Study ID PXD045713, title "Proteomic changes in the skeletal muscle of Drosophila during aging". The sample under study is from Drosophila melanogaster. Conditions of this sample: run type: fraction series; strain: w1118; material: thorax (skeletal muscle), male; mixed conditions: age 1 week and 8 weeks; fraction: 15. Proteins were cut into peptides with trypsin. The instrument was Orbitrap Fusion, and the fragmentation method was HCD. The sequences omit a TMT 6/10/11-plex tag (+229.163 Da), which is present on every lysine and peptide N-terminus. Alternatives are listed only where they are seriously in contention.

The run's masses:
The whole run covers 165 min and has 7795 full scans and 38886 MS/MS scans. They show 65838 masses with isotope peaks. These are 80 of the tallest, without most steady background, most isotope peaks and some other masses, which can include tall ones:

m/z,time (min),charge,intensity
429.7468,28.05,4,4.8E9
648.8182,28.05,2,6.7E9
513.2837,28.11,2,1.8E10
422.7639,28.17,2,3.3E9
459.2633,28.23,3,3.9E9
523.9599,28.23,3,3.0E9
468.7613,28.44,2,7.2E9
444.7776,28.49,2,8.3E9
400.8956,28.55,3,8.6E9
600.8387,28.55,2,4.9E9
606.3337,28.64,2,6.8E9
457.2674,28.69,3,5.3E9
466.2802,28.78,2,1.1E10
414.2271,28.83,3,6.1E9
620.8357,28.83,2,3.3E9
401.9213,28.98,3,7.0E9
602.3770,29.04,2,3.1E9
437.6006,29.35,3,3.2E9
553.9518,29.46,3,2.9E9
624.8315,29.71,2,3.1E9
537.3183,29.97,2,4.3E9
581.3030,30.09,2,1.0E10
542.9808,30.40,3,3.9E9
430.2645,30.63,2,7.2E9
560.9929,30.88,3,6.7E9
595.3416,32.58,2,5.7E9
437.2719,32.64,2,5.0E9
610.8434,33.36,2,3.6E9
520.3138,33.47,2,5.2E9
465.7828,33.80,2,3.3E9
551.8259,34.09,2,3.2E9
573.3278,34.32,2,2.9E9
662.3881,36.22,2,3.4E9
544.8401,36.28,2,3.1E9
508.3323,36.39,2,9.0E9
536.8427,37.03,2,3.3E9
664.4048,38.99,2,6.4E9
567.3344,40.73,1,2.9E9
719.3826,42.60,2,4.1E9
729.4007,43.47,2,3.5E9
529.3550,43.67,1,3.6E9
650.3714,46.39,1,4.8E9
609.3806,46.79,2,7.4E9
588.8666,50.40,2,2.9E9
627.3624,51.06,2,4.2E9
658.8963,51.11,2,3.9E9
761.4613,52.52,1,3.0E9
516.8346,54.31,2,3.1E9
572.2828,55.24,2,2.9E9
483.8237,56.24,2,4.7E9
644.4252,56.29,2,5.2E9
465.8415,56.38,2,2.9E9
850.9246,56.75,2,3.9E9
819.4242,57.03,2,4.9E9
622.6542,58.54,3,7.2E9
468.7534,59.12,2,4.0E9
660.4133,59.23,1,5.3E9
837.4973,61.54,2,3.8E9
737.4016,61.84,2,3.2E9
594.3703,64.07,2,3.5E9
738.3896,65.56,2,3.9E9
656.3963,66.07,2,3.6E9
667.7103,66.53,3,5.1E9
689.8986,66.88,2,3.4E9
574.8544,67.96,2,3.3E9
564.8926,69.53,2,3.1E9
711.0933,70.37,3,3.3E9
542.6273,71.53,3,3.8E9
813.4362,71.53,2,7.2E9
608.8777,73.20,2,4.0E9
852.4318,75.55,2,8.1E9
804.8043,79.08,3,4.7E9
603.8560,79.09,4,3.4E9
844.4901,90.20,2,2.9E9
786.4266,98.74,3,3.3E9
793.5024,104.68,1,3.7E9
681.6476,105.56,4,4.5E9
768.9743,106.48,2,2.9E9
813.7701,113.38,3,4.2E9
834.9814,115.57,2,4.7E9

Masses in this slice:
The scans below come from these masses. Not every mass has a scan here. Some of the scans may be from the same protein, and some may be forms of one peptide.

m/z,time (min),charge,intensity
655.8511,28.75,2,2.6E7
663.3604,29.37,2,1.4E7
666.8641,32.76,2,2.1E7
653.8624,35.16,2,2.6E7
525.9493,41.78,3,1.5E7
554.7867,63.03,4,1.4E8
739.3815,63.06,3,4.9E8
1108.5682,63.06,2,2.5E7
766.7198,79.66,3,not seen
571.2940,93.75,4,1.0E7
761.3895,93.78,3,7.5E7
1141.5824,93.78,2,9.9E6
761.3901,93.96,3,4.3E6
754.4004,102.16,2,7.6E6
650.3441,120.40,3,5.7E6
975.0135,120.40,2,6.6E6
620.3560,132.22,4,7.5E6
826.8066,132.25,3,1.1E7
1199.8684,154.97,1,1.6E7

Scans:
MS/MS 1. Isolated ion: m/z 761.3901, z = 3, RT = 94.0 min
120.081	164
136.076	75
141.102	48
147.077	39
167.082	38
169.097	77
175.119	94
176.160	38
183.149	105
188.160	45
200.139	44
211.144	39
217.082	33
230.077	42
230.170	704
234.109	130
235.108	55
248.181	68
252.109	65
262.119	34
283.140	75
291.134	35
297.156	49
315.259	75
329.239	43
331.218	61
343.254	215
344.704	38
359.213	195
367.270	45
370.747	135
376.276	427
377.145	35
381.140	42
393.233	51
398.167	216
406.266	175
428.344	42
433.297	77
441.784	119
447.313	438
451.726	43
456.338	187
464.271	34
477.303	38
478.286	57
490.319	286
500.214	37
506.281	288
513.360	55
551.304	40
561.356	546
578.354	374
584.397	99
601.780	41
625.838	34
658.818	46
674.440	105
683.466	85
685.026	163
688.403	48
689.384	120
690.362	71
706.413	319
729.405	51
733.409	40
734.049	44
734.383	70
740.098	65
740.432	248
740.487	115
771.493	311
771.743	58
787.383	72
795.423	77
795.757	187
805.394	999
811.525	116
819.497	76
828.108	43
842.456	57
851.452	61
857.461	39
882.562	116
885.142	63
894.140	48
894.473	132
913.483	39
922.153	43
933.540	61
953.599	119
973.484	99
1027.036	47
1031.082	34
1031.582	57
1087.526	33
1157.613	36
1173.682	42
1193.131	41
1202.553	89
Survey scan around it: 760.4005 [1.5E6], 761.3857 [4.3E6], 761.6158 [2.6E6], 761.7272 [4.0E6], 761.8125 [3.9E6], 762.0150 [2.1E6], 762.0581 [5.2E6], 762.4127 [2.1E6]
Peak assignments: {"376.276": "y1 +K", "447.313": "y2 +A", "578.354": "y3 +M", "706.413": "y4 +Q", "819.497": "y5 +I", "933.540": "y6 +N", "359.213": "b1 +E", "506.281": "b2 +F", "690.362": "b4 +PS", "805.394": "b5 +D", "973.484": "b7 +PA", "1087.526": "b8 +N", "1202.553": "b9 +D", "688.403": "y4-H2O", "689.384": "y4-NH3", "787.383": "b5-H2O", "331.218": "a1", "478.286": "a2", "283.140": "internal PAN", "377.145": "internal NDF", "398.167": "internal DPAN", "120.081": "F immonium", "230.170": "cleaved tag"}
First choice: EFPSDPANDFNIQMAK (confident)
Protein: Ubiquitin carboxyl-terminal hydrolase (Usp5, Q9VZU7)

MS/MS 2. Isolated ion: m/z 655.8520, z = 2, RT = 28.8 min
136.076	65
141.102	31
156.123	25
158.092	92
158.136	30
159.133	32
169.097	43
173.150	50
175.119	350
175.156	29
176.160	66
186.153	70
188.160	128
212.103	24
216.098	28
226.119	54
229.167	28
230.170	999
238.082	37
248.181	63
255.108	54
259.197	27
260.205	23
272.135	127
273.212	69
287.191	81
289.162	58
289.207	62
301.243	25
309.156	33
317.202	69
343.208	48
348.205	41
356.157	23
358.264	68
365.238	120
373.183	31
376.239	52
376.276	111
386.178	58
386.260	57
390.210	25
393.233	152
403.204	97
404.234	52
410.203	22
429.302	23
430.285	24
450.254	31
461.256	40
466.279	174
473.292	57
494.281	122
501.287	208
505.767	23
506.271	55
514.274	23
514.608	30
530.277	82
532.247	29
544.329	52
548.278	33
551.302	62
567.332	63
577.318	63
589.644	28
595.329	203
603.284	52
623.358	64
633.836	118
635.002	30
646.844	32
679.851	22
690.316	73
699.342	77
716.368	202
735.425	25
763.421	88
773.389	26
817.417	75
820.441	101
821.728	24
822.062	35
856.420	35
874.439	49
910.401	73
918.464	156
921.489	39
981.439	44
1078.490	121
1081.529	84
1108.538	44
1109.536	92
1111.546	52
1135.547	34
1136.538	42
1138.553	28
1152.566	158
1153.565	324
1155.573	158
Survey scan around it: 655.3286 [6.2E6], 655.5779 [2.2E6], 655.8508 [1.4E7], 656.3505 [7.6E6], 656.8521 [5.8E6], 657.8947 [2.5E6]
Peak assignments: {"175.119": "y1 +R", "289.162": "y2 +N", "390.210": "y3 +T", "548.278": "y5 +GT", "716.368": "y7 +PA", "817.417": "y8 +T", "918.464": "y9 +T", "393.233": "b1 +Y", "494.281": "b2 +T", "595.329": "b3 +T", "763.421": "b5 +PA", "820.441": "b6 +G", "921.489": "b7 +T", "158.092": "y1-NH3", "272.135": "y2-NH3", "373.183": "y3-NH3", "699.342": "y7-NH3", "577.318": "b3-H2O", "365.238": "a1", "567.332": "a3", "735.425": "a5", "646.844": "parent-H2O++", "226.119": "internal PAG", "136.076": "Y immonium", "230.170": "cleaved tag"}
First choice: YTTPAGTTNR (confident)
Protein: GH06117p (pst, Q8IQ80)

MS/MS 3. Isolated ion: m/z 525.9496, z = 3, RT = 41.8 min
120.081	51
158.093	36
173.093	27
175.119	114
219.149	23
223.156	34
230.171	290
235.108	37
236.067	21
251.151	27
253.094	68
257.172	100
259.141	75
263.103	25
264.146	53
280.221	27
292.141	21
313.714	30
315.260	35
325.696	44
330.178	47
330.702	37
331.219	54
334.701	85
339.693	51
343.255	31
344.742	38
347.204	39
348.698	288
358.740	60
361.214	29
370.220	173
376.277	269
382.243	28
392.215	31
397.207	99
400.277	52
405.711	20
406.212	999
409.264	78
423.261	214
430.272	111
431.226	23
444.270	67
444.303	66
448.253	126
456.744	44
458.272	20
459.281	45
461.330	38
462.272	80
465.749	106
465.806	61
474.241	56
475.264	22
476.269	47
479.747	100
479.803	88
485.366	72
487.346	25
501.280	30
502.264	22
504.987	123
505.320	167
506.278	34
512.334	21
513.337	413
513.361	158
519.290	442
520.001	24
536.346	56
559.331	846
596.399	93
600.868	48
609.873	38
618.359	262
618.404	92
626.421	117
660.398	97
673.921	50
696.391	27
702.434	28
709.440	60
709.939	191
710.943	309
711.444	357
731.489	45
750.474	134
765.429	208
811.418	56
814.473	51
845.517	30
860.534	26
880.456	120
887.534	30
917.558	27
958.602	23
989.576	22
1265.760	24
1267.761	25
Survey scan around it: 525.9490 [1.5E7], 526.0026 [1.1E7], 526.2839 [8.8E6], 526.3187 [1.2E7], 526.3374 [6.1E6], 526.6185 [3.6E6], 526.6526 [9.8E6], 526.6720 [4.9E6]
Peak assignments: {"175.119": "y1 +R", "347.204": "y3 +AT", "448.253": "y4 +T", "519.290": "y5 +A", "618.359": "y6 +V", "765.429": "y7 +F", "880.456": "y8 +D", "331.219": "b1 +T", "444.303": "b2 +L", "559.331": "b3 +D", "696.391": "b4 +H", "348.698": "b4++", "811.418": "b5 +D", "406.212": "b5++", "479.747": "b6++ +F", "158.093": "y1-NH3", "259.141": "y2-NH3", "330.178": "y3-NH3", "431.226": "y4-NH3", "501.280": "y5-H2O", "502.264": "y5-NH3", "339.693": "b4-H2O++", "397.207": "b5-H2O++", "173.093": "internal AT", "235.108": "internal DF-CO", "253.094": "internal DH", "263.103": "internal DF", "120.081": "F immonium", "230.171": "cleaved tag"}
First choice: TLDHDFVATATR (confident)
Protein: Multifunctional protein r (r, P05990)
Another precursor seems to contribute: IGIM[+15.9949]PGHIHK (3+), giving y1 376.277, b2 400.277, y2 513.337, b3 513.361, y3 626.421, b4 660.398, b6 814.473, y6 917.558

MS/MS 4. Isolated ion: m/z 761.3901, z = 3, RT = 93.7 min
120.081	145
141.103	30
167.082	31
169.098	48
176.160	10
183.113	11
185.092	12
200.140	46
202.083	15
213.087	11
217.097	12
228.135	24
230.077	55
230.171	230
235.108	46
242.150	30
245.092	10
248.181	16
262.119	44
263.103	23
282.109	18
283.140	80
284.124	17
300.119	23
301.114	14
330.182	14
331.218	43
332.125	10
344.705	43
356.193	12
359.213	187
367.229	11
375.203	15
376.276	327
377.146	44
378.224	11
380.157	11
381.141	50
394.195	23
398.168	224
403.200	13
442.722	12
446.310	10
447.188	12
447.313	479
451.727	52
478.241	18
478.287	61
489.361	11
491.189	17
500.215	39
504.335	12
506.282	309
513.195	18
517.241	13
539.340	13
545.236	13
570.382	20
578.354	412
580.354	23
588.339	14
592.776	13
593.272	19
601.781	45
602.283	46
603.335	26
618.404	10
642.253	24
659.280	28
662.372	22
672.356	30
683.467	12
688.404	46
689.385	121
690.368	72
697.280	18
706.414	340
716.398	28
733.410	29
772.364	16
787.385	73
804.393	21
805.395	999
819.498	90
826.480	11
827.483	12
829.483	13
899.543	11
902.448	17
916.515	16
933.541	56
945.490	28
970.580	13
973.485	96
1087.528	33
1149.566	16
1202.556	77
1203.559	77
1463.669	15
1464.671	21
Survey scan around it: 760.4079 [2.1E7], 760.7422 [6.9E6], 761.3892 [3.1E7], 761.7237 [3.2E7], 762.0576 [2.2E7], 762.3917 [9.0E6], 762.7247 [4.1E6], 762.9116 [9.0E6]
Same precursor as scan 1 and at about the same time. Recurring here: scan 1's b8, b9, y1, y2, y3, y4, y5 and y6.
Peak assignments: {"376.276": "y1 +K", "447.313": "y2 +A", "578.354": "y3 +M", "706.414": "y4 +Q", "819.498": "y5 +I", "933.541": "y6 +N", "359.213": "b1 +E", "506.282": "b2 +F", "603.335": "b3 +P", "690.368": "b4 +S", "805.395": "b5 +D", "902.448": "b6 +P", "973.485": "b7 +A", "1087.528": "b8 +N", "1202.556": "b9 +D", "1463.669": "b11 +FN", "688.404": "y4-H2O", "689.385": "y4-NH3", "916.515": "y6-NH3", "672.356": "b4-H2O", "787.385": "b5-H2O", "331.218": "a1", "478.287": "a2", "662.372": "a4", "945.490": "a7", "141.103": "internal PA-CO", "167.082": "internal PS-H2O", "169.098": "internal PA", "185.092": "internal PS", "200.140": "internal NI-CO", "202.083": "internal ND-CO", "213.087": "internal DP", "228.135": "internal NI", "230.077": "internal ND", "235.108": "internal DF-CO", "242.150": "internal IQ", "262.119": "internal FN", "263.103": "internal DF", "282.109": "internal PSD-H2O", "283.140": "internal PAN", "284.124": "internal DPA", "300.119": "internal PSD", "301.114": "internal AND", "356.193": "internal NIQ", "375.203": "internal FNI", "377.146": "internal NDF", "398.168": "internal DPAN", "447.188": "internal FPSD", "491.189": "internal NDFN", "545.236": "internal PANDF", "659.280": "internal PANDFN", "120.081": "F immonium", "230.171": "cleaved tag", "1203.559": "b9 M+1", "1464.671": "b11 M+1"}
First choice: EFPSDPANDFNIQMAK (confident)
Protein: Ubiquitin carboxyl-terminal hydrolase (Usp5, Q9VZU7)

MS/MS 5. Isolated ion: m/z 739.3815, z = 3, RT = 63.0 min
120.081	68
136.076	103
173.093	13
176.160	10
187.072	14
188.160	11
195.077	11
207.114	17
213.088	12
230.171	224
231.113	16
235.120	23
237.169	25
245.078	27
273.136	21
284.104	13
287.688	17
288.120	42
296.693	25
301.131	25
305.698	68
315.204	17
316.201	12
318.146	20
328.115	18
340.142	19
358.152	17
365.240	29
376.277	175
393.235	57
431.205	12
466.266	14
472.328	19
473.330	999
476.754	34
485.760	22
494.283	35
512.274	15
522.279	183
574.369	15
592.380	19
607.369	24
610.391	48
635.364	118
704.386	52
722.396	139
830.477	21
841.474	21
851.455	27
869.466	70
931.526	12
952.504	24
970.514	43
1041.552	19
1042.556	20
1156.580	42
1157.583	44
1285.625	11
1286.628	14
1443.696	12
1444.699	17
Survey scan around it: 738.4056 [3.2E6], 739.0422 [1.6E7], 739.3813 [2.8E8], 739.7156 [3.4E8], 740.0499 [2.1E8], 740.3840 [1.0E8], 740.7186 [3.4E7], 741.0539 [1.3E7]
Peak assignments: {"376.277": "y1 +K", "473.330": "y2 +P", "237.169": "y2++", "610.391": "y3 +H", "305.698": "y3++", "830.477": "y5 +GY", "931.526": "y6 +T", "466.266": "y6++", "393.235": "b1 +Y", "522.279": "b2 +E", "635.364": "b3 +I", "722.396": "b4 +S", "869.466": "b5 +F", "970.514": "b6 +T", "1041.552": "b7 +A", "1156.580": "b8 +D", "1285.625": "b9 +E", "1443.696": "b11 +TG", "592.380": "y3-H2O", "1042.556": "y7-H2O", "1157.583": "y8-H2O", "704.386": "b4-H2O", "851.455": "b5-H2O", "952.504": "b6-H2O", "365.240": "a1", "494.283": "a2", "607.369": "a3", "841.474": "a5", "173.093": "internal TA", "187.072": "internal AD", "235.120": "internal HP", "245.078": "internal DE", "273.136": "internal YH-CO", "288.120": "internal TAD", "301.131": "internal YH", "358.152": "internal GYH", "120.081": "F immonium", "136.076": "Y immonium", "230.171": "cleaved tag", "1286.628": "b9 M+1", "1444.699": "b11 M+1"}
First choice: YEISFTADETGYHPK (confident)
Protein: Cuticular protein 65Au, isoform A (Cpr65Au, Q9I7Q5)

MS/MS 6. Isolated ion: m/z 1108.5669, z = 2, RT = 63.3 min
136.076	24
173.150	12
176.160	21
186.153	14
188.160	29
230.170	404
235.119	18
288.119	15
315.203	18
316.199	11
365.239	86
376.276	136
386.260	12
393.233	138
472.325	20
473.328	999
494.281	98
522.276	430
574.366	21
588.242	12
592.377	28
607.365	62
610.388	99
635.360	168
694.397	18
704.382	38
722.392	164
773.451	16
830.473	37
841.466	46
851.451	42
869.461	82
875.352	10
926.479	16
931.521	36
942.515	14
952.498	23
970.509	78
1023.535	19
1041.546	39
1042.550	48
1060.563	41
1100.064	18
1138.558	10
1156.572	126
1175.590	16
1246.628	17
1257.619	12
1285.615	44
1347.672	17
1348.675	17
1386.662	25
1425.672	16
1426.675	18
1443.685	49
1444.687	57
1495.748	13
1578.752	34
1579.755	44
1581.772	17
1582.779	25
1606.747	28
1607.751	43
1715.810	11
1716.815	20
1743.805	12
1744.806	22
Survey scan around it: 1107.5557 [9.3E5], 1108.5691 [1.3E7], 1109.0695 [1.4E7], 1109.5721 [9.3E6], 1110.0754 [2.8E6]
The same neutral mass as scan 5, at another charge and at about the same time. The peaks in common include scan 5's b8, b9, b11, y1, y2, y3, y5 and y6.
Peak assignments: {"376.276": "y1 +K", "473.328": "y2 +P", "610.388": "y3 +H", "773.451": "y4 +Y", "830.473": "y5 +G", "931.521": "y6 +T", "1060.563": "y7 +E", "1175.590": "y8 +D", "1246.628": "y9 +A", "1347.672": "y10 +T", "1581.772": "y12 +SF", "393.233": "b1 +Y", "522.276": "b2 +E", "635.360": "b3 +I", "722.392": "b4 +S", "869.461": "b5 +F", "970.509": "b6 +T", "1041.546": "b7 +A", "1156.572": "b8 +D", "1285.615": "b9 +E", "1386.662": "b10 +T", "1443.685": "b11 +G", "1606.747": "b12 +Y", "1743.805": "b13 +H", "592.377": "y3-H2O", "1042.550": "y7-H2O", "704.382": "b4-H2O", "851.451": "b5-H2O", "952.498": "b6-H2O", "1023.535": "b7-H2O", "1138.558": "b8-H2O", "1425.672": "b11-H2O", "365.239": "a1", "494.281": "a2", "607.365": "a3", "694.397": "a4", "841.466": "a5", "942.515": "a6", "1257.619": "a9", "1578.752": "a12", "1715.810": "a13", "1100.064": "parent-NH3++", "235.119": "internal HP", "288.119": "internal TAD", "136.076": "Y immonium", "230.170": "cleaved tag", "1348.675": "y10 M+1", "1426.675": "b11-H2O M+1", "1444.687": "b11 M+1", "1579.755": "a12 M+1", "1582.779": "y12 M+1", "1607.751": "b12 M+1", "1716.815": "a13 M+1", "1744.806": "b13 M+1"}
First choice: YEISFTADETGYHPK (confident)
Protein: Cuticular protein 65Au, isoform A (Cpr65Au, Q9I7Q5)

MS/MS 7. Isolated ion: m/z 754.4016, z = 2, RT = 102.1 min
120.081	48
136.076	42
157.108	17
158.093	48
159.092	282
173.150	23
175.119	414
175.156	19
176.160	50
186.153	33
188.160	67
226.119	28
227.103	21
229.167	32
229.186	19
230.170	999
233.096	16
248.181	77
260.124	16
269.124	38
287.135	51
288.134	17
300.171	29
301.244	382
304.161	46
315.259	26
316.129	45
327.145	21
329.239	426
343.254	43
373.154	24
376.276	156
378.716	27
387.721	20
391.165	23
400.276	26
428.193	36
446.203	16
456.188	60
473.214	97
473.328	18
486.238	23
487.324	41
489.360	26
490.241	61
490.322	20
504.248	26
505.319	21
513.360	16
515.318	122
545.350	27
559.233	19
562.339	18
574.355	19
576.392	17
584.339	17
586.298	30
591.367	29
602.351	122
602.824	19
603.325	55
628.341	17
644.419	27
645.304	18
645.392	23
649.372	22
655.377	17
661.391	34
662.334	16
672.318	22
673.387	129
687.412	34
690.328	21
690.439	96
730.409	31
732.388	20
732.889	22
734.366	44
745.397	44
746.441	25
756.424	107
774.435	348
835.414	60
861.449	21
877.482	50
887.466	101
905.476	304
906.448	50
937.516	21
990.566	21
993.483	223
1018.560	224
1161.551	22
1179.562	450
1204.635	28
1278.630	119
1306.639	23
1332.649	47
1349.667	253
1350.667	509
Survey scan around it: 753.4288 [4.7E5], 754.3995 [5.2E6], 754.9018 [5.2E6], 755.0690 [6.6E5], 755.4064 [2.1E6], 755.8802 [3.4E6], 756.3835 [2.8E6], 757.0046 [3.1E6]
Peak assignments: {"175.119": "y1 +R", "304.161": "y2 +E", "490.241": "y3 +W", "603.325": "y4 +L", "734.366": "y5 +M", "835.414": "y6 +T", "906.448": "y7 +A", "993.483": "y8 +S", "1179.562": "y9 +W", "329.239": "b1 +V", "515.318": "b2 +W", "602.351": "b3 +S", "673.387": "b4 +A", "774.435": "b5 +T", "905.476": "b6 +M", "1018.560": "b7 +L", "1204.635": "b8 +W", "157.108": "y1-H2O", "158.093": "y1-NH3", "287.135": "y2-NH3", "473.214": "y3-NH3", "586.298": "y4-NH3", "1161.551": "y9-H2O", "584.339": "b3-H2O", "655.377": "b4-H2O", "756.424": "b5-H2O", "887.466": "b6-H2O", "301.244": "a1", "487.324": "a2", "574.355": "a3", "645.392": "a4", "746.441": "a5", "877.482": "a6", "990.566": "a7", "745.397": "parent-H2O++", "233.096": "internal TM", "260.124": "internal SAT", "288.134": "internal WE-CO", "300.171": "internal LW", "316.129": "internal WE", "391.165": "internal SATM", "446.203": "internal WSAT", "159.092": "W immonium", "230.170": "cleaved tag"}
First choice: VWSATMLWER (confident)
Protein: MIP05539p (Dmel\CG31195, Q8IN49)

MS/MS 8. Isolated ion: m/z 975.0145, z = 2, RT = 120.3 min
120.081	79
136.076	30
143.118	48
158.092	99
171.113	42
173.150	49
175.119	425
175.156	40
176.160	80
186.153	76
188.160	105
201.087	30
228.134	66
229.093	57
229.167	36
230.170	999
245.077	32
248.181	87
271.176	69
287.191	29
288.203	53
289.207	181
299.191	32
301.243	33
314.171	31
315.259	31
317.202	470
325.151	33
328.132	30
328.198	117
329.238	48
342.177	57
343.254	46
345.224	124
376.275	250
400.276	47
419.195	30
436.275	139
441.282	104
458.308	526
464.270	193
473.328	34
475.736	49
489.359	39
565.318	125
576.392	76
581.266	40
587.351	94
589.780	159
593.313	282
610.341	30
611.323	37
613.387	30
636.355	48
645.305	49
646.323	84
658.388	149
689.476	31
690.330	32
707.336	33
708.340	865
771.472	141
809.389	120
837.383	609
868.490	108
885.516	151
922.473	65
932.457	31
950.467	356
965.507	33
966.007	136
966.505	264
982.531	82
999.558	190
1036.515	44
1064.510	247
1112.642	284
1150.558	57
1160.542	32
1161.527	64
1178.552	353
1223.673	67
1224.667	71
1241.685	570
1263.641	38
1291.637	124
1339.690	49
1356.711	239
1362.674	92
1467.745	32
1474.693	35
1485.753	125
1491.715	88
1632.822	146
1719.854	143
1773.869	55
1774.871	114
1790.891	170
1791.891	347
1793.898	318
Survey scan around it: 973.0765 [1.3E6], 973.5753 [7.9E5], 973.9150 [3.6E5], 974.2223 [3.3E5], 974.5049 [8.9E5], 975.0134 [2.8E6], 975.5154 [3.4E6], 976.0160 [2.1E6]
Peak assignments: {"175.119": "y1 +R", "288.203": "y2 +L", "345.224": "y3 +G", "458.308": "y4 +L", "587.351": "y5 +E", "658.388": "y6 +A", "771.472": "y7 +L", "885.516": "y8 +N", "999.558": "y9 +N", "1112.642": "y10 +L", "1241.685": "y11 +E", "1356.711": "y12 +D", "1485.753": "y13 +E", "1632.822": "y14 +F", "317.202": "b1 +S", "464.270": "b2 +F", "593.313": "b3 +E", "708.340": "b4 +D", "837.383": "b5 +E", "950.467": "b6 +L", "1064.510": "b7 +N", "1178.552": "b8 +N", "1291.637": "b9 +L", "1362.674": "b10 +A", "1491.715": "b11 +E", "158.092": "y1-NH3", "271.176": "y2-NH3", "328.198": "y3-NH3", "441.282": "y4-NH3", "868.490": "y8-NH3", "982.531": "y9-NH3", "1223.673": "y11-H2O", "1224.667": "y11-NH3", "1339.690": "y12-NH3", "1467.745": "y13-H2O", "690.330": "b4-H2O", "932.457": "b6-H2O", "1160.542": "b8-H2O", "1161.527": "b8-NH3", "1474.693": "b11-NH3", "289.207": "a1", "436.275": "a2", "565.318": "a3", "809.389": "a5", "922.473": "a6", "1036.515": "a7", "1150.558": "a8", "1263.641": "a9", "966.007": "parent-H2O++", "966.505": "parent-NH3++", "143.118": "internal LG-CO", "171.113": "internal LG", "201.087": "internal AE", "228.134": "internal LN", "229.093": "internal NN", "245.077": "internal ED", "314.171": "internal LAE", "342.177": "internal LNN", "120.081": "F immonium", "230.170": "cleaved tag"}
First choice: SFEDELNNLAELGLR (confident)
Protein: Uncharacterized protein, isoform D (CG15655, Q9W2L7)

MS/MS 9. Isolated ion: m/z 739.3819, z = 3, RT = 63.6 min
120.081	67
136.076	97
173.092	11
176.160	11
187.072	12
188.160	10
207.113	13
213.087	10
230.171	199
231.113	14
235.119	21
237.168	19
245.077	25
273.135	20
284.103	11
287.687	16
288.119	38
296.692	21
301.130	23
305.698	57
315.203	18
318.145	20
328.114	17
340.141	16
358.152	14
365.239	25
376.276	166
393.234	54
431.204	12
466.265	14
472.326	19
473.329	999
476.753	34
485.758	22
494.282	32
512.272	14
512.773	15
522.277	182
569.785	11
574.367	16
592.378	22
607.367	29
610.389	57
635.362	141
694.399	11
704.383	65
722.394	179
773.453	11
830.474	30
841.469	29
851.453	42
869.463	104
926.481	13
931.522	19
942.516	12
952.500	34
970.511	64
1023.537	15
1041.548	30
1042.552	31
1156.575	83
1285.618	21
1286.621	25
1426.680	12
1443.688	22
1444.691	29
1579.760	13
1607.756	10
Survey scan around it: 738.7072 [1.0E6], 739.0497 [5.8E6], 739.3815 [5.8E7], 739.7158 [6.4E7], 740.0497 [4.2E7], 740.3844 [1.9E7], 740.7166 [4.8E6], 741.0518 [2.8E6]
The same precursor as scan 5. The peaks in common include that scan's y1, y2, y2++, y3, y3++, y5, y6 and y6++.
Peak assignments: {"376.276": "y1 +K", "473.329": "y2 +P", "237.168": "y2++", "610.389": "y3 +H", "305.698": "y3++", "773.453": "y4 +Y", "830.474": "y5 +G", "931.522": "y6 +T", "466.265": "y6++", "393.234": "b1 +Y", "522.277": "b2 +E", "635.362": "b3 +I", "722.394": "b4 +S", "869.463": "b5 +F", "970.511": "b6 +T", "1041.548": "b7 +A", "1156.575": "b8 +D", "1285.618": "b9 +E", "1443.688": "b11 +TG", "592.378": "y3-H2O", "1042.552": "y7-H2O", "704.383": "b4-H2O", "851.453": "b5-H2O", "952.500": "b6-H2O", "1023.537": "b7-H2O", "365.239": "a1", "494.282": "a2", "607.367": "a3", "694.399": "a4", "841.469": "a5", "942.516": "a6", "173.092": "internal TA", "187.072": "internal AD", "235.119": "internal HP", "245.077": "internal DE", "273.135": "internal YH-CO", "288.119": "internal TAD", "301.130": "internal YH", "358.152": "internal GYH", "120.081": "F immonium", "136.076": "Y immonium", "230.171": "cleaved tag", "1286.621": "b9 M+1", "1444.691": "b11 M+1"}
First choice: YEISFTADETGYHPK (confident)
Protein: Cuticular protein 65Au, isoform A (Cpr65Au, Q9I7Q5)

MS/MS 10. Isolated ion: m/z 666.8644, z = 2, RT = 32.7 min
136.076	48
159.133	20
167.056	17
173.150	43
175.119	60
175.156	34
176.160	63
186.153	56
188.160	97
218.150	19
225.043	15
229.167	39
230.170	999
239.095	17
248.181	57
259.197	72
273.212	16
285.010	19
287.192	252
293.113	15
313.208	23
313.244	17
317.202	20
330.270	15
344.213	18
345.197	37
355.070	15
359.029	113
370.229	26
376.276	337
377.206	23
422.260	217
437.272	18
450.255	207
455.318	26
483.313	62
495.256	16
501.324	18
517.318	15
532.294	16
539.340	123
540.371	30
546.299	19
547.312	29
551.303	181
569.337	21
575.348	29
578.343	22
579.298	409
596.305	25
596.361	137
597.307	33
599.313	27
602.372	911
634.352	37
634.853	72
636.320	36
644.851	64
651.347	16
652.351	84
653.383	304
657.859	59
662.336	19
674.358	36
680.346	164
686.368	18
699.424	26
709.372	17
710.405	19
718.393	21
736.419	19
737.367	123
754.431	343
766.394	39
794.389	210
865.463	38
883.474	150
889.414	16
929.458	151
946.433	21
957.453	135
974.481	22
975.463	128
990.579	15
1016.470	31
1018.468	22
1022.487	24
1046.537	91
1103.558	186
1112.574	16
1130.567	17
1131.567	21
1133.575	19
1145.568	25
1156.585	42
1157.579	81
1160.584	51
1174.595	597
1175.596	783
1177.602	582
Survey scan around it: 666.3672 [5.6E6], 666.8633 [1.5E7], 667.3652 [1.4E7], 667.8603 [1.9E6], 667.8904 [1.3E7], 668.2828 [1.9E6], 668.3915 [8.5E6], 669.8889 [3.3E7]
Peak assignments: {"376.276": "y1 +K", "539.340": "y2 +Y", "596.361": "y3 +G", "653.383": "y4 +G", "754.431": "y5 +T", "883.474": "y6 +E", "1046.537": "y7 +Y", "287.192": "b1 +G", "450.255": "b2 +Y", "579.298": "b3 +E", "680.346": "b4 +T", "737.367": "b5 +G", "794.389": "b6 +G", "957.453": "b7 +Y", "736.419": "y5-H2O", "865.463": "y6-H2O", "662.336": "b4-H2O", "259.197": "a1", "422.260": "a2", "551.303": "a3", "652.351": "a4", "709.372": "a5", "766.394": "a6", "929.458": "a7", "657.859": "parent-H2O++", "136.076": "Y immonium", "230.170": "cleaved tag"}
First choice: GYETGGYK (confident)
Protein: MIP05539p (Dmel\CG31195, Q8IN49)

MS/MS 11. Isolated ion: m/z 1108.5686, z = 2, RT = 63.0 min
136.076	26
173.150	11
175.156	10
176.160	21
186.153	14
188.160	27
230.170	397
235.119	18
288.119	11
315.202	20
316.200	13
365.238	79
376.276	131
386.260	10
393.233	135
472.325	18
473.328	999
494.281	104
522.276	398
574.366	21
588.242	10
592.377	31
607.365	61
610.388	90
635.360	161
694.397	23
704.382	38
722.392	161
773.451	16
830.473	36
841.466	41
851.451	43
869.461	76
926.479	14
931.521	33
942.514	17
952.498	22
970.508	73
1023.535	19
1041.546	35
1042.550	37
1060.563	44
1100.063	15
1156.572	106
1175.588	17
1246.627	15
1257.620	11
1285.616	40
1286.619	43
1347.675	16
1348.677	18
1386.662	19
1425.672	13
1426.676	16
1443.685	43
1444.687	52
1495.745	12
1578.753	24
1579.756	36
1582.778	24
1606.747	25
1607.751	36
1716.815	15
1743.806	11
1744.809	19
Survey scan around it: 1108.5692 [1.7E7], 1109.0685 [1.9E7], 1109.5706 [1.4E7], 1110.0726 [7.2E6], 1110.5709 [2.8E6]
The same neutral mass as scan 5, at another charge and at about the same time. The peaks in common include that scan's b8, b9, b11, y1, y2, y3, y5 and y6.
Peak assignments: {"376.276": "y1 +K", "473.328": "y2 +P", "610.388": "y3 +H", "773.451": "y4 +Y", "830.473": "y5 +G", "931.521": "y6 +T", "1060.563": "y7 +E", "1175.588": "y8 +D", "1246.627": "y9 +A", "1347.675": "y10 +T", "393.233": "b1 +Y", "522.276": "b2 +E", "635.360": "b3 +I", "722.392": "b4 +S", "869.461": "b5 +F", "970.508": "b6 +T", "1041.546": "b7 +A", "1156.572": "b8 +D", "1285.616": "b9 +E", "1386.662": "b10 +T", "1443.685": "b11 +G", "1606.747": "b12 +Y", "1743.806": "b13 +H", "592.377": "y3-H2O", "1042.550": "y7-H2O", "704.382": "b4-H2O", "851.451": "b5-H2O", "952.498": "b6-H2O", "1023.535": "b7-H2O", "1425.672": "b11-H2O", "365.238": "a1", "494.281": "a2", "607.365": "a3", "694.397": "a4", "841.466": "a5", "942.514": "a6", "1257.620": "a9", "1578.753": "a12", "1100.063": "parent-NH3++", "235.119": "internal HP", "288.119": "internal TAD", "136.076": "Y immonium", "230.170": "cleaved tag", "1286.619": "b9 M+1", "1348.677": "y10 M+1", "1426.676": "b11-H2O M+1", "1444.687": "b11 M+1", "1579.756": "a12 M+1", "1607.751": "b12 M+1", "1744.809": "b13 M+1"}
First choice: YEISFTADETGYHPK (confident)
Protein: Cuticular protein 65Au, isoform A (Cpr65Au, Q9I7Q5)

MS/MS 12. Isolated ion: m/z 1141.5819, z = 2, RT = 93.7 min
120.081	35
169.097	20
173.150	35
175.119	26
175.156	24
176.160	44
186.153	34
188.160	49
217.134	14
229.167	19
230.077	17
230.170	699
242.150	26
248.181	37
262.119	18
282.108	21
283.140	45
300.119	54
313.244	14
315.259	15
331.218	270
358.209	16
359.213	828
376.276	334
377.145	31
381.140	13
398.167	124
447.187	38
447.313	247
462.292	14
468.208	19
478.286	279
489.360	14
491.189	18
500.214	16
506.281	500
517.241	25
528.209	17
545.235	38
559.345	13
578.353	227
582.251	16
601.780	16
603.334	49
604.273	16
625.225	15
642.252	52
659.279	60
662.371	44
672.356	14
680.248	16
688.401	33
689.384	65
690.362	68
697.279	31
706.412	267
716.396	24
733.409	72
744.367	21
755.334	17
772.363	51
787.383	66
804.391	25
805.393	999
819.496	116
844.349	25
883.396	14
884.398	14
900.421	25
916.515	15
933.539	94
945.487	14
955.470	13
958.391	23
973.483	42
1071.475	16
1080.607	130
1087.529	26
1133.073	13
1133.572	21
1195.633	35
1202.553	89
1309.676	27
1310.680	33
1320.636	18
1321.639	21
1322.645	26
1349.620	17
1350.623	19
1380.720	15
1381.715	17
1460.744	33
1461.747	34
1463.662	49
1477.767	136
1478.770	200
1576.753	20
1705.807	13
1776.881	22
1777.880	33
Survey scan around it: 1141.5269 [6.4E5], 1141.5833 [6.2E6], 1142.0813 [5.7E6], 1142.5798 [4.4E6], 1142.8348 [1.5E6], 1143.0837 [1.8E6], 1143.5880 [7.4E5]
The same neutral mass as scan 1, in a different charge state and at about the same time. Shared peaks include scan 1's b8, b9, y1, y2, y3, y4, y5 and y6.
Peak assignments: {"376.276": "y1 +K", "447.313": "y2 +A", "578.353": "y3 +M", "706.412": "y4 +Q", "819.496": "y5 +I", "933.539": "y6 +N", "1080.607": "y7 +F", "1195.633": "y8 +D", "1309.676": "y9 +N", "1380.720": "y10 +A", "1477.767": "y11 +P", "1776.881": "y14 +PSD", "359.213": "b1 +E", "506.281": "b2 +F", "603.334": "b3 +P", "690.362": "b4 +S", "805.393": "b5 +D", "973.483": "b7 +PA", "1087.529": "b8 +N", "1202.553": "b9 +D", "1349.620": "b10 +F", "1463.662": "b11 +N", "1576.753": "b12 +I", "688.401": "y4-H2O", "689.384": "y4-NH3", "916.515": "y6-NH3", "1460.744": "y11-NH3", "672.356": "b4-H2O", "787.383": "b5-H2O", "955.470": "b7-H2O", "331.218": "a1", "478.286": "a2", "662.371": "a4", "945.487": "a7", "1133.073": "parent-NH3++", "169.097": "internal PA", "230.077": "internal ND", "242.150": "internal IQ", "262.119": "internal FN", "282.108": "internal PSD-H2O", "283.140": "internal PAN", "300.119": "internal PSD", "377.145": "internal NDF", "398.167": "internal DPAN", "447.187": "internal FPSD", "468.208": "internal PSDPA", "491.189": "internal NDFN", "545.235": "internal PANDF", "582.251": "internal PSDPAN", "659.279": "internal PANDFN", "120.081": "F immonium", "230.170": "cleaved tag", "1133.572": "parent-NH3++ M+1", "1310.680": "y9 M+1", "1350.623": "b10 M+1", "1381.715": "y10 M+1", "1461.747": "y11-NH3 M+1", "1478.770": "y11 M+1", "1777.880": "y14 M+1"}
First choice: EFPSDPANDFNIQMAK (confident)
Protein: Ubiquitin carboxyl-terminal hydrolase (Usp5, Q9VZU7)

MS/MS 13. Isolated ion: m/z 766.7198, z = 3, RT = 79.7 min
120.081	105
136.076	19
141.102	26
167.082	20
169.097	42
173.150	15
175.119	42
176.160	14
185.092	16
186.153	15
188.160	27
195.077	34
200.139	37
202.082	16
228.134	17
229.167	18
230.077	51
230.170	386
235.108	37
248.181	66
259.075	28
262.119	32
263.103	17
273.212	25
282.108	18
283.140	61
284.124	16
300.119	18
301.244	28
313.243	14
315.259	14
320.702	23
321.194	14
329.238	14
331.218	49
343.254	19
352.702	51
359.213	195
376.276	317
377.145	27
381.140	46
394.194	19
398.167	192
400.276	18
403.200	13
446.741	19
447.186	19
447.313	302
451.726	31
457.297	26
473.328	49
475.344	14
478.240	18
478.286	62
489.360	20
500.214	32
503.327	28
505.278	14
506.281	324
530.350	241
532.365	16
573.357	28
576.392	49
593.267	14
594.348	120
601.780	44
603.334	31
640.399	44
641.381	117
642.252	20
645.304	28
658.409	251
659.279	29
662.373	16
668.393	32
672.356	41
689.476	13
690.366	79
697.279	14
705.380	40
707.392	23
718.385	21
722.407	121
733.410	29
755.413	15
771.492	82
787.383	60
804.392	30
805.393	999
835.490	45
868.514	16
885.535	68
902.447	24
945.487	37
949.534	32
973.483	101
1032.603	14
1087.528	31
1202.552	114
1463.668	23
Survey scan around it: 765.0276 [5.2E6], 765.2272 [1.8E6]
Against scan 12, the neutral mass is about 15.99 Da heavier. Recurring here: that scan's b4, b5, b7, b8, b9, b11, y1 and y2. Shifted by that mass: that scan's y3 to 594.348, y4 to 722.407, y5 to 835.490, y6 to 949.534.
Peak assignments: {"376.276": "y1 +K", "447.313": "y2 +A", "594.348": "y3 +M[+15.9949]", "722.407": "y4 +Q", "835.490": "y5 +I", "949.534": "y6 +N", "359.213": "b1 +E", "506.281": "b2 +F", "603.334": "b3 +P", "690.366": "b4 +S", "805.393": "b5 +D", "902.447": "b6 +P", "973.483": "b7 +A", "1087.528": "b8 +N", "1202.552": "b9 +D", "1463.668": "b11 +FN", "530.350": "y3-CH4SO", "658.409": "y4-CH4SO", "705.380": "y4-NH3", "771.492": "y5-CH4SO", "885.535": "y6-CH4SO", "1032.603": "y7-CH4SO", "672.356": "b4-H2O", "787.383": "b5-H2O", "331.218": "a1", "478.286": "a2", "662.373": "a4", "945.487": "a7", "141.102": "internal PA-CO", "167.082": "internal PS-H2O", "169.097": "internal PA", "185.092": "internal PS", "200.139": "internal NI-CO", "202.082": "internal ND-CO", "228.134": "internal NI", "230.077": "internal ND", "235.108": "internal DF-CO", "262.119": "internal FN", "263.103": "internal DF", "282.108": "internal PSD-H2O", "283.140": "internal PAN", "284.124": "internal DPA", "300.119": "internal PSD", "377.145": "internal NDF", "398.167": "internal DPAN", "447.186": "internal FPSD", "659.279": "internal PANDFN", "120.081": "F immonium", "230.170": "cleaved tag"}
First choice: EFPSDPANDFNIQM[+15.9949]AK (confident)
Protein: Ubiquitin carboxyl-terminal hydrolase (Usp5, Q9VZU7)

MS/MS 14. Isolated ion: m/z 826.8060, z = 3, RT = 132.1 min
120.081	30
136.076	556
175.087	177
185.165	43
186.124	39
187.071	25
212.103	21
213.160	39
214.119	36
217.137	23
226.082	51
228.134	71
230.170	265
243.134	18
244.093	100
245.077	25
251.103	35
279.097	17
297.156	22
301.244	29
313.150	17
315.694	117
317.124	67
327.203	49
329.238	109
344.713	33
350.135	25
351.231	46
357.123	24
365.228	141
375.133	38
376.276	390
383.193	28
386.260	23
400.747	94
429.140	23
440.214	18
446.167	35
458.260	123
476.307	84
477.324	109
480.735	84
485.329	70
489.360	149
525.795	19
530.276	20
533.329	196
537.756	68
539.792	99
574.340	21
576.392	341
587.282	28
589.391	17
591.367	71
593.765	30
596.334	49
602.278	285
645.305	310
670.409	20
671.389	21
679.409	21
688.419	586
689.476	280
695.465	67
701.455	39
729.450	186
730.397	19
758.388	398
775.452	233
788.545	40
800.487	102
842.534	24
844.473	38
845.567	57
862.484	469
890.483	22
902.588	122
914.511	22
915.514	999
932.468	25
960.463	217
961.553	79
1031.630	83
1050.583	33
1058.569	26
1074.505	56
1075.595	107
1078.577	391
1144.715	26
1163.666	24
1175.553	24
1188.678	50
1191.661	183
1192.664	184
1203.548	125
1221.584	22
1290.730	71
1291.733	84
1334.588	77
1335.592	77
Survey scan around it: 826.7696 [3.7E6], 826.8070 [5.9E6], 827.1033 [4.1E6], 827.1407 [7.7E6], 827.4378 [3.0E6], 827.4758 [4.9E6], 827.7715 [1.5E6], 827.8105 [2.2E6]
Peak assignments: {"376.276": "y1 +K", "477.324": "y2 +T", "591.367": "y3 +N", "688.419": "y4 +P", "344.713": "y4++", "775.452": "y5 +S", "862.484": "y6 +S", "961.553": "y7 +V", "1075.595": "y8 +N", "1188.678": "y9 +I", "329.238": "b1 +V", "476.307": "b2 +F", "533.329": "b3 +G", "729.450": "b5 +PV", "800.487": "b6 +A", "915.514": "b7 +D", "1078.577": "b8 +Y", "1191.661": "b9 +L", "1290.730": "b10 +V", "574.340": "y3-NH3", "670.409": "y4-H2O", "671.389": "y4-NH3", "844.473": "y6-H2O", "1058.569": "y8-NH3", "301.244": "a1", "701.455": "a5", "1050.583": "a8", "1163.666": "a9", "185.165": "internal LV-CO", "186.124": "internal NV-CO", "187.071": "internal AD", "212.103": "internal PN", "213.160": "internal LV", "214.119": "internal NV", "228.134": "internal IN", "251.103": "internal DY-CO", "279.097": "internal DY", "313.150": "internal PNT", "327.203": "internal VIN", "350.135": "internal ADY", "383.193": "internal PVAD", "120.081": "F immonium", "136.076": "Y immonium", "230.170": "cleaved tag", "1192.664": "b9 M+1", "1291.733": "b10 M+1"}
First choice: VFGPVADYLVINVSSPNTK (confident)
Protein: Dihydroorotate dehydrogenase (quinone), mitochondrial (Dhod, P32748)

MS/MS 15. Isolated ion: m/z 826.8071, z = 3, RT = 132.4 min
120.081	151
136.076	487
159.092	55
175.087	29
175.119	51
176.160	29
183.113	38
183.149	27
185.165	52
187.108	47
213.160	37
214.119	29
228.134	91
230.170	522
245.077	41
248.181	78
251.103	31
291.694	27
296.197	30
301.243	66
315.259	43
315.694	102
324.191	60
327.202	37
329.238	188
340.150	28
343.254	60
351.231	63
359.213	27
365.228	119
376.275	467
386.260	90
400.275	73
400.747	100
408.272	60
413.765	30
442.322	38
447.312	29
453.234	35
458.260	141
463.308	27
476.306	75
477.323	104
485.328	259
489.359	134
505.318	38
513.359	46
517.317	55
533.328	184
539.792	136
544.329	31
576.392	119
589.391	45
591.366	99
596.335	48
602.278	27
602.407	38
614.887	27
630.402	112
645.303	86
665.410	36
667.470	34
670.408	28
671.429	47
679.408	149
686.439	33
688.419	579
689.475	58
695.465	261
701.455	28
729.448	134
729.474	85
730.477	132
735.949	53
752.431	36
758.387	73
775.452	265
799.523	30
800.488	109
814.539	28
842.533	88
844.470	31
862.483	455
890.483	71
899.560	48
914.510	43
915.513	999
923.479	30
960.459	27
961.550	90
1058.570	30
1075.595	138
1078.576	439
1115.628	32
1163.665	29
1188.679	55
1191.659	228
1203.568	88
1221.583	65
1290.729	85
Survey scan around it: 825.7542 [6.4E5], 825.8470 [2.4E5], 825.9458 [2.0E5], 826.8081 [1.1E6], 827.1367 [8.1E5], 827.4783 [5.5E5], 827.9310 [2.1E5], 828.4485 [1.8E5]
The same precursor as scan 14 and at about the same time. The peaks in common include that scan's y2, y3, y4, y5, y6, y7, y8 and y9.
Peak assignments: {"376.275": "y1 +K", "477.323": "y2 +T", "591.366": "y3 +N", "688.419": "y4 +P", "775.452": "y5 +S", "862.483": "y6 +S", "961.550": "y7 +V", "1075.595": "y8 +N", "1188.679": "y9 +I", "329.238": "b1 +V", "476.306": "b2 +F", "533.328": "b3 +G", "729.448": "b5 +PV", "800.488": "b6 +A", "915.513": "b7 +D", "1078.576": "b8 +Y", "1191.659": "b9 +L", "1290.729": "b10 +V", "670.408": "y4-H2O", "844.470": "y6-H2O", "1058.570": "y8-NH3", "301.243": "a1", "701.455": "a5", "1163.665": "a9", "185.165": "internal LV-CO", "187.108": "internal VS", "213.160": "internal LV", "214.119": "internal NV", "228.134": "internal IN", "327.202": "internal VIN", "120.081": "F immonium", "136.076": "Y immonium", "230.170": "cleaved tag"}
First choice: VFGPVADYLVINVSSPNTK (confident)
Protein: Dihydroorotate dehydrogenase (quinone), mitochondrial (Dhod, P32748)

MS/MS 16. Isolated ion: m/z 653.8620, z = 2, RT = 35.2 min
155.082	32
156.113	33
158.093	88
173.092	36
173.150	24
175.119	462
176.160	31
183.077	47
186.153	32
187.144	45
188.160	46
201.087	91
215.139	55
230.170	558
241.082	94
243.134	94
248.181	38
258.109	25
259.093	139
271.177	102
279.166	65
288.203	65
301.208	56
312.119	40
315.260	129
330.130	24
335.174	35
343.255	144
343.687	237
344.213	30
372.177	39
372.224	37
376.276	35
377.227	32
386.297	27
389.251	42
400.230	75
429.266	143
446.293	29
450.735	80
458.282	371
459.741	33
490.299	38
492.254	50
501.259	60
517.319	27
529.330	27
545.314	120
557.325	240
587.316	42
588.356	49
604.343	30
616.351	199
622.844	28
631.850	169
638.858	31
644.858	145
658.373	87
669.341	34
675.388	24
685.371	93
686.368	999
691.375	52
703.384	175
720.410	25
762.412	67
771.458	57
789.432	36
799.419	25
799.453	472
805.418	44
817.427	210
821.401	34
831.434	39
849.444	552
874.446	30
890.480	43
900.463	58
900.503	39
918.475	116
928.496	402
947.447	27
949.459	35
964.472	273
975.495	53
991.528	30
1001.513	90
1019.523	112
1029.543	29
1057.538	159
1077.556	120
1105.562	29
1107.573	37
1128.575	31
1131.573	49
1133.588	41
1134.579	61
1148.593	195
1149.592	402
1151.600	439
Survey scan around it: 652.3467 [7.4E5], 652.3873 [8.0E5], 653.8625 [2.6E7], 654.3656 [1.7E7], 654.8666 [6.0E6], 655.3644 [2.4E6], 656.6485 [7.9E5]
Peak assignments: {"175.119": "y1 +R", "288.203": "y2 +L", "389.251": "y3 +T", "490.299": "y4 +T", "604.343": "y5 +N", "691.375": "y6 +S", "762.412": "y7 +A", "849.444": "y8 +S", "964.472": "y9 +D", "343.255": "b1 +L", "458.282": "b2 +D", "545.314": "b3 +S", "616.351": "b4 +A", "703.384": "b5 +S", "817.427": "b6 +N", "918.475": "b7 +T", "1019.523": "b8 +T", "158.093": "y1-NH3", "271.177": "y2-NH3", "372.224": "y3-NH3", "587.316": "y5-NH3", "831.434": "y8-H2O", "947.447": "y9-NH3", "685.371": "b5-H2O", "799.419": "b6-H2O", "900.463": "b7-H2O", "1001.513": "b8-H2O", "315.260": "a1", "517.319": "a3", "588.356": "a4", "675.388": "a5", "789.432": "a6", "890.480": "a7", "991.528": "a8", "644.858": "parent-H2O++", "230.170": "cleaved tag"}
First choice: LDSASNTTLR (confident)
Protein: Multifunctional protein r (r, P05990)

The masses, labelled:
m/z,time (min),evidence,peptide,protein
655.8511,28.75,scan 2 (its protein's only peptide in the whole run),YTTPAGTTNR,pst (rests on one peptide)
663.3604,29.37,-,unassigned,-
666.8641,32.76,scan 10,GYETGGYK,MIP05539p (Q8IN49)
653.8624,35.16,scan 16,LDSASNTTLR,r
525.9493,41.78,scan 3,TLDHDFVATATR,r
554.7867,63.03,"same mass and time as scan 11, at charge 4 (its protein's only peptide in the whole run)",YEISFTADETGYHPK,Cpr65Au (rests on one peptide)
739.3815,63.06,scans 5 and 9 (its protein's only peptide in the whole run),YEISFTADETGYHPK,Cpr65Au (rests on one peptide)
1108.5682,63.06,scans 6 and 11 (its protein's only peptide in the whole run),YEISFTADETGYHPK,Cpr65Au (rests on one peptide)
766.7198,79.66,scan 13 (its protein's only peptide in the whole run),EFPSDPANDFNIQM[+15.9949]AK,Usp5 (rests on one peptide)
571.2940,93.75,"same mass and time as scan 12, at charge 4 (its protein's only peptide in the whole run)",EFPSDPANDFNIQMAK,Usp5 (rests on one peptide)
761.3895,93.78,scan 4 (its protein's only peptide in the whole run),EFPSDPANDFNIQMAK,Usp5 (rests on one peptide)
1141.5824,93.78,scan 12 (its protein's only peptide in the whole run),EFPSDPANDFNIQMAK,Usp5 (rests on one peptide)
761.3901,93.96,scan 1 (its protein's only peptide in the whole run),EFPSDPANDFNIQMAK,Usp5 (rests on one peptide)
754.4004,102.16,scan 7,VWSATMLWER,MIP05539p (Q8IN49)
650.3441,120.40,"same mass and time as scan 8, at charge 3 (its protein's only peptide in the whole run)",SFEDELNNLAELGLR,"Uncharacterized protein, isoform D (Q9W2L7) (rests on one peptide)"
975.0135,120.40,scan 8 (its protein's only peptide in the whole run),SFEDELNNLAELGLR,"Uncharacterized protein, isoform D (Q9W2L7) (rests on one peptide)"
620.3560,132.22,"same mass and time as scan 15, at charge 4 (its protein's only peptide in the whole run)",VFGPVADYLVINVSSPNTK,Dhod (rests on one peptide)
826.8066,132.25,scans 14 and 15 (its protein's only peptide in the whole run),VFGPVADYLVINVSSPNTK,Dhod (rests on one peptide)
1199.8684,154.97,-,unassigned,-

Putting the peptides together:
- Scans 3 and 16: 2 peptides of Multifunctional protein r (r, P05990). These scans cover residues 1243-1254 and 1890-1899 of its 2224 residues.
- Scans 7 and 10: 2 peptides of MIP05539p (Dmel\CG31195, Q8IN49). These scans cover residues 540-549 and 727-734 of its 807 residues.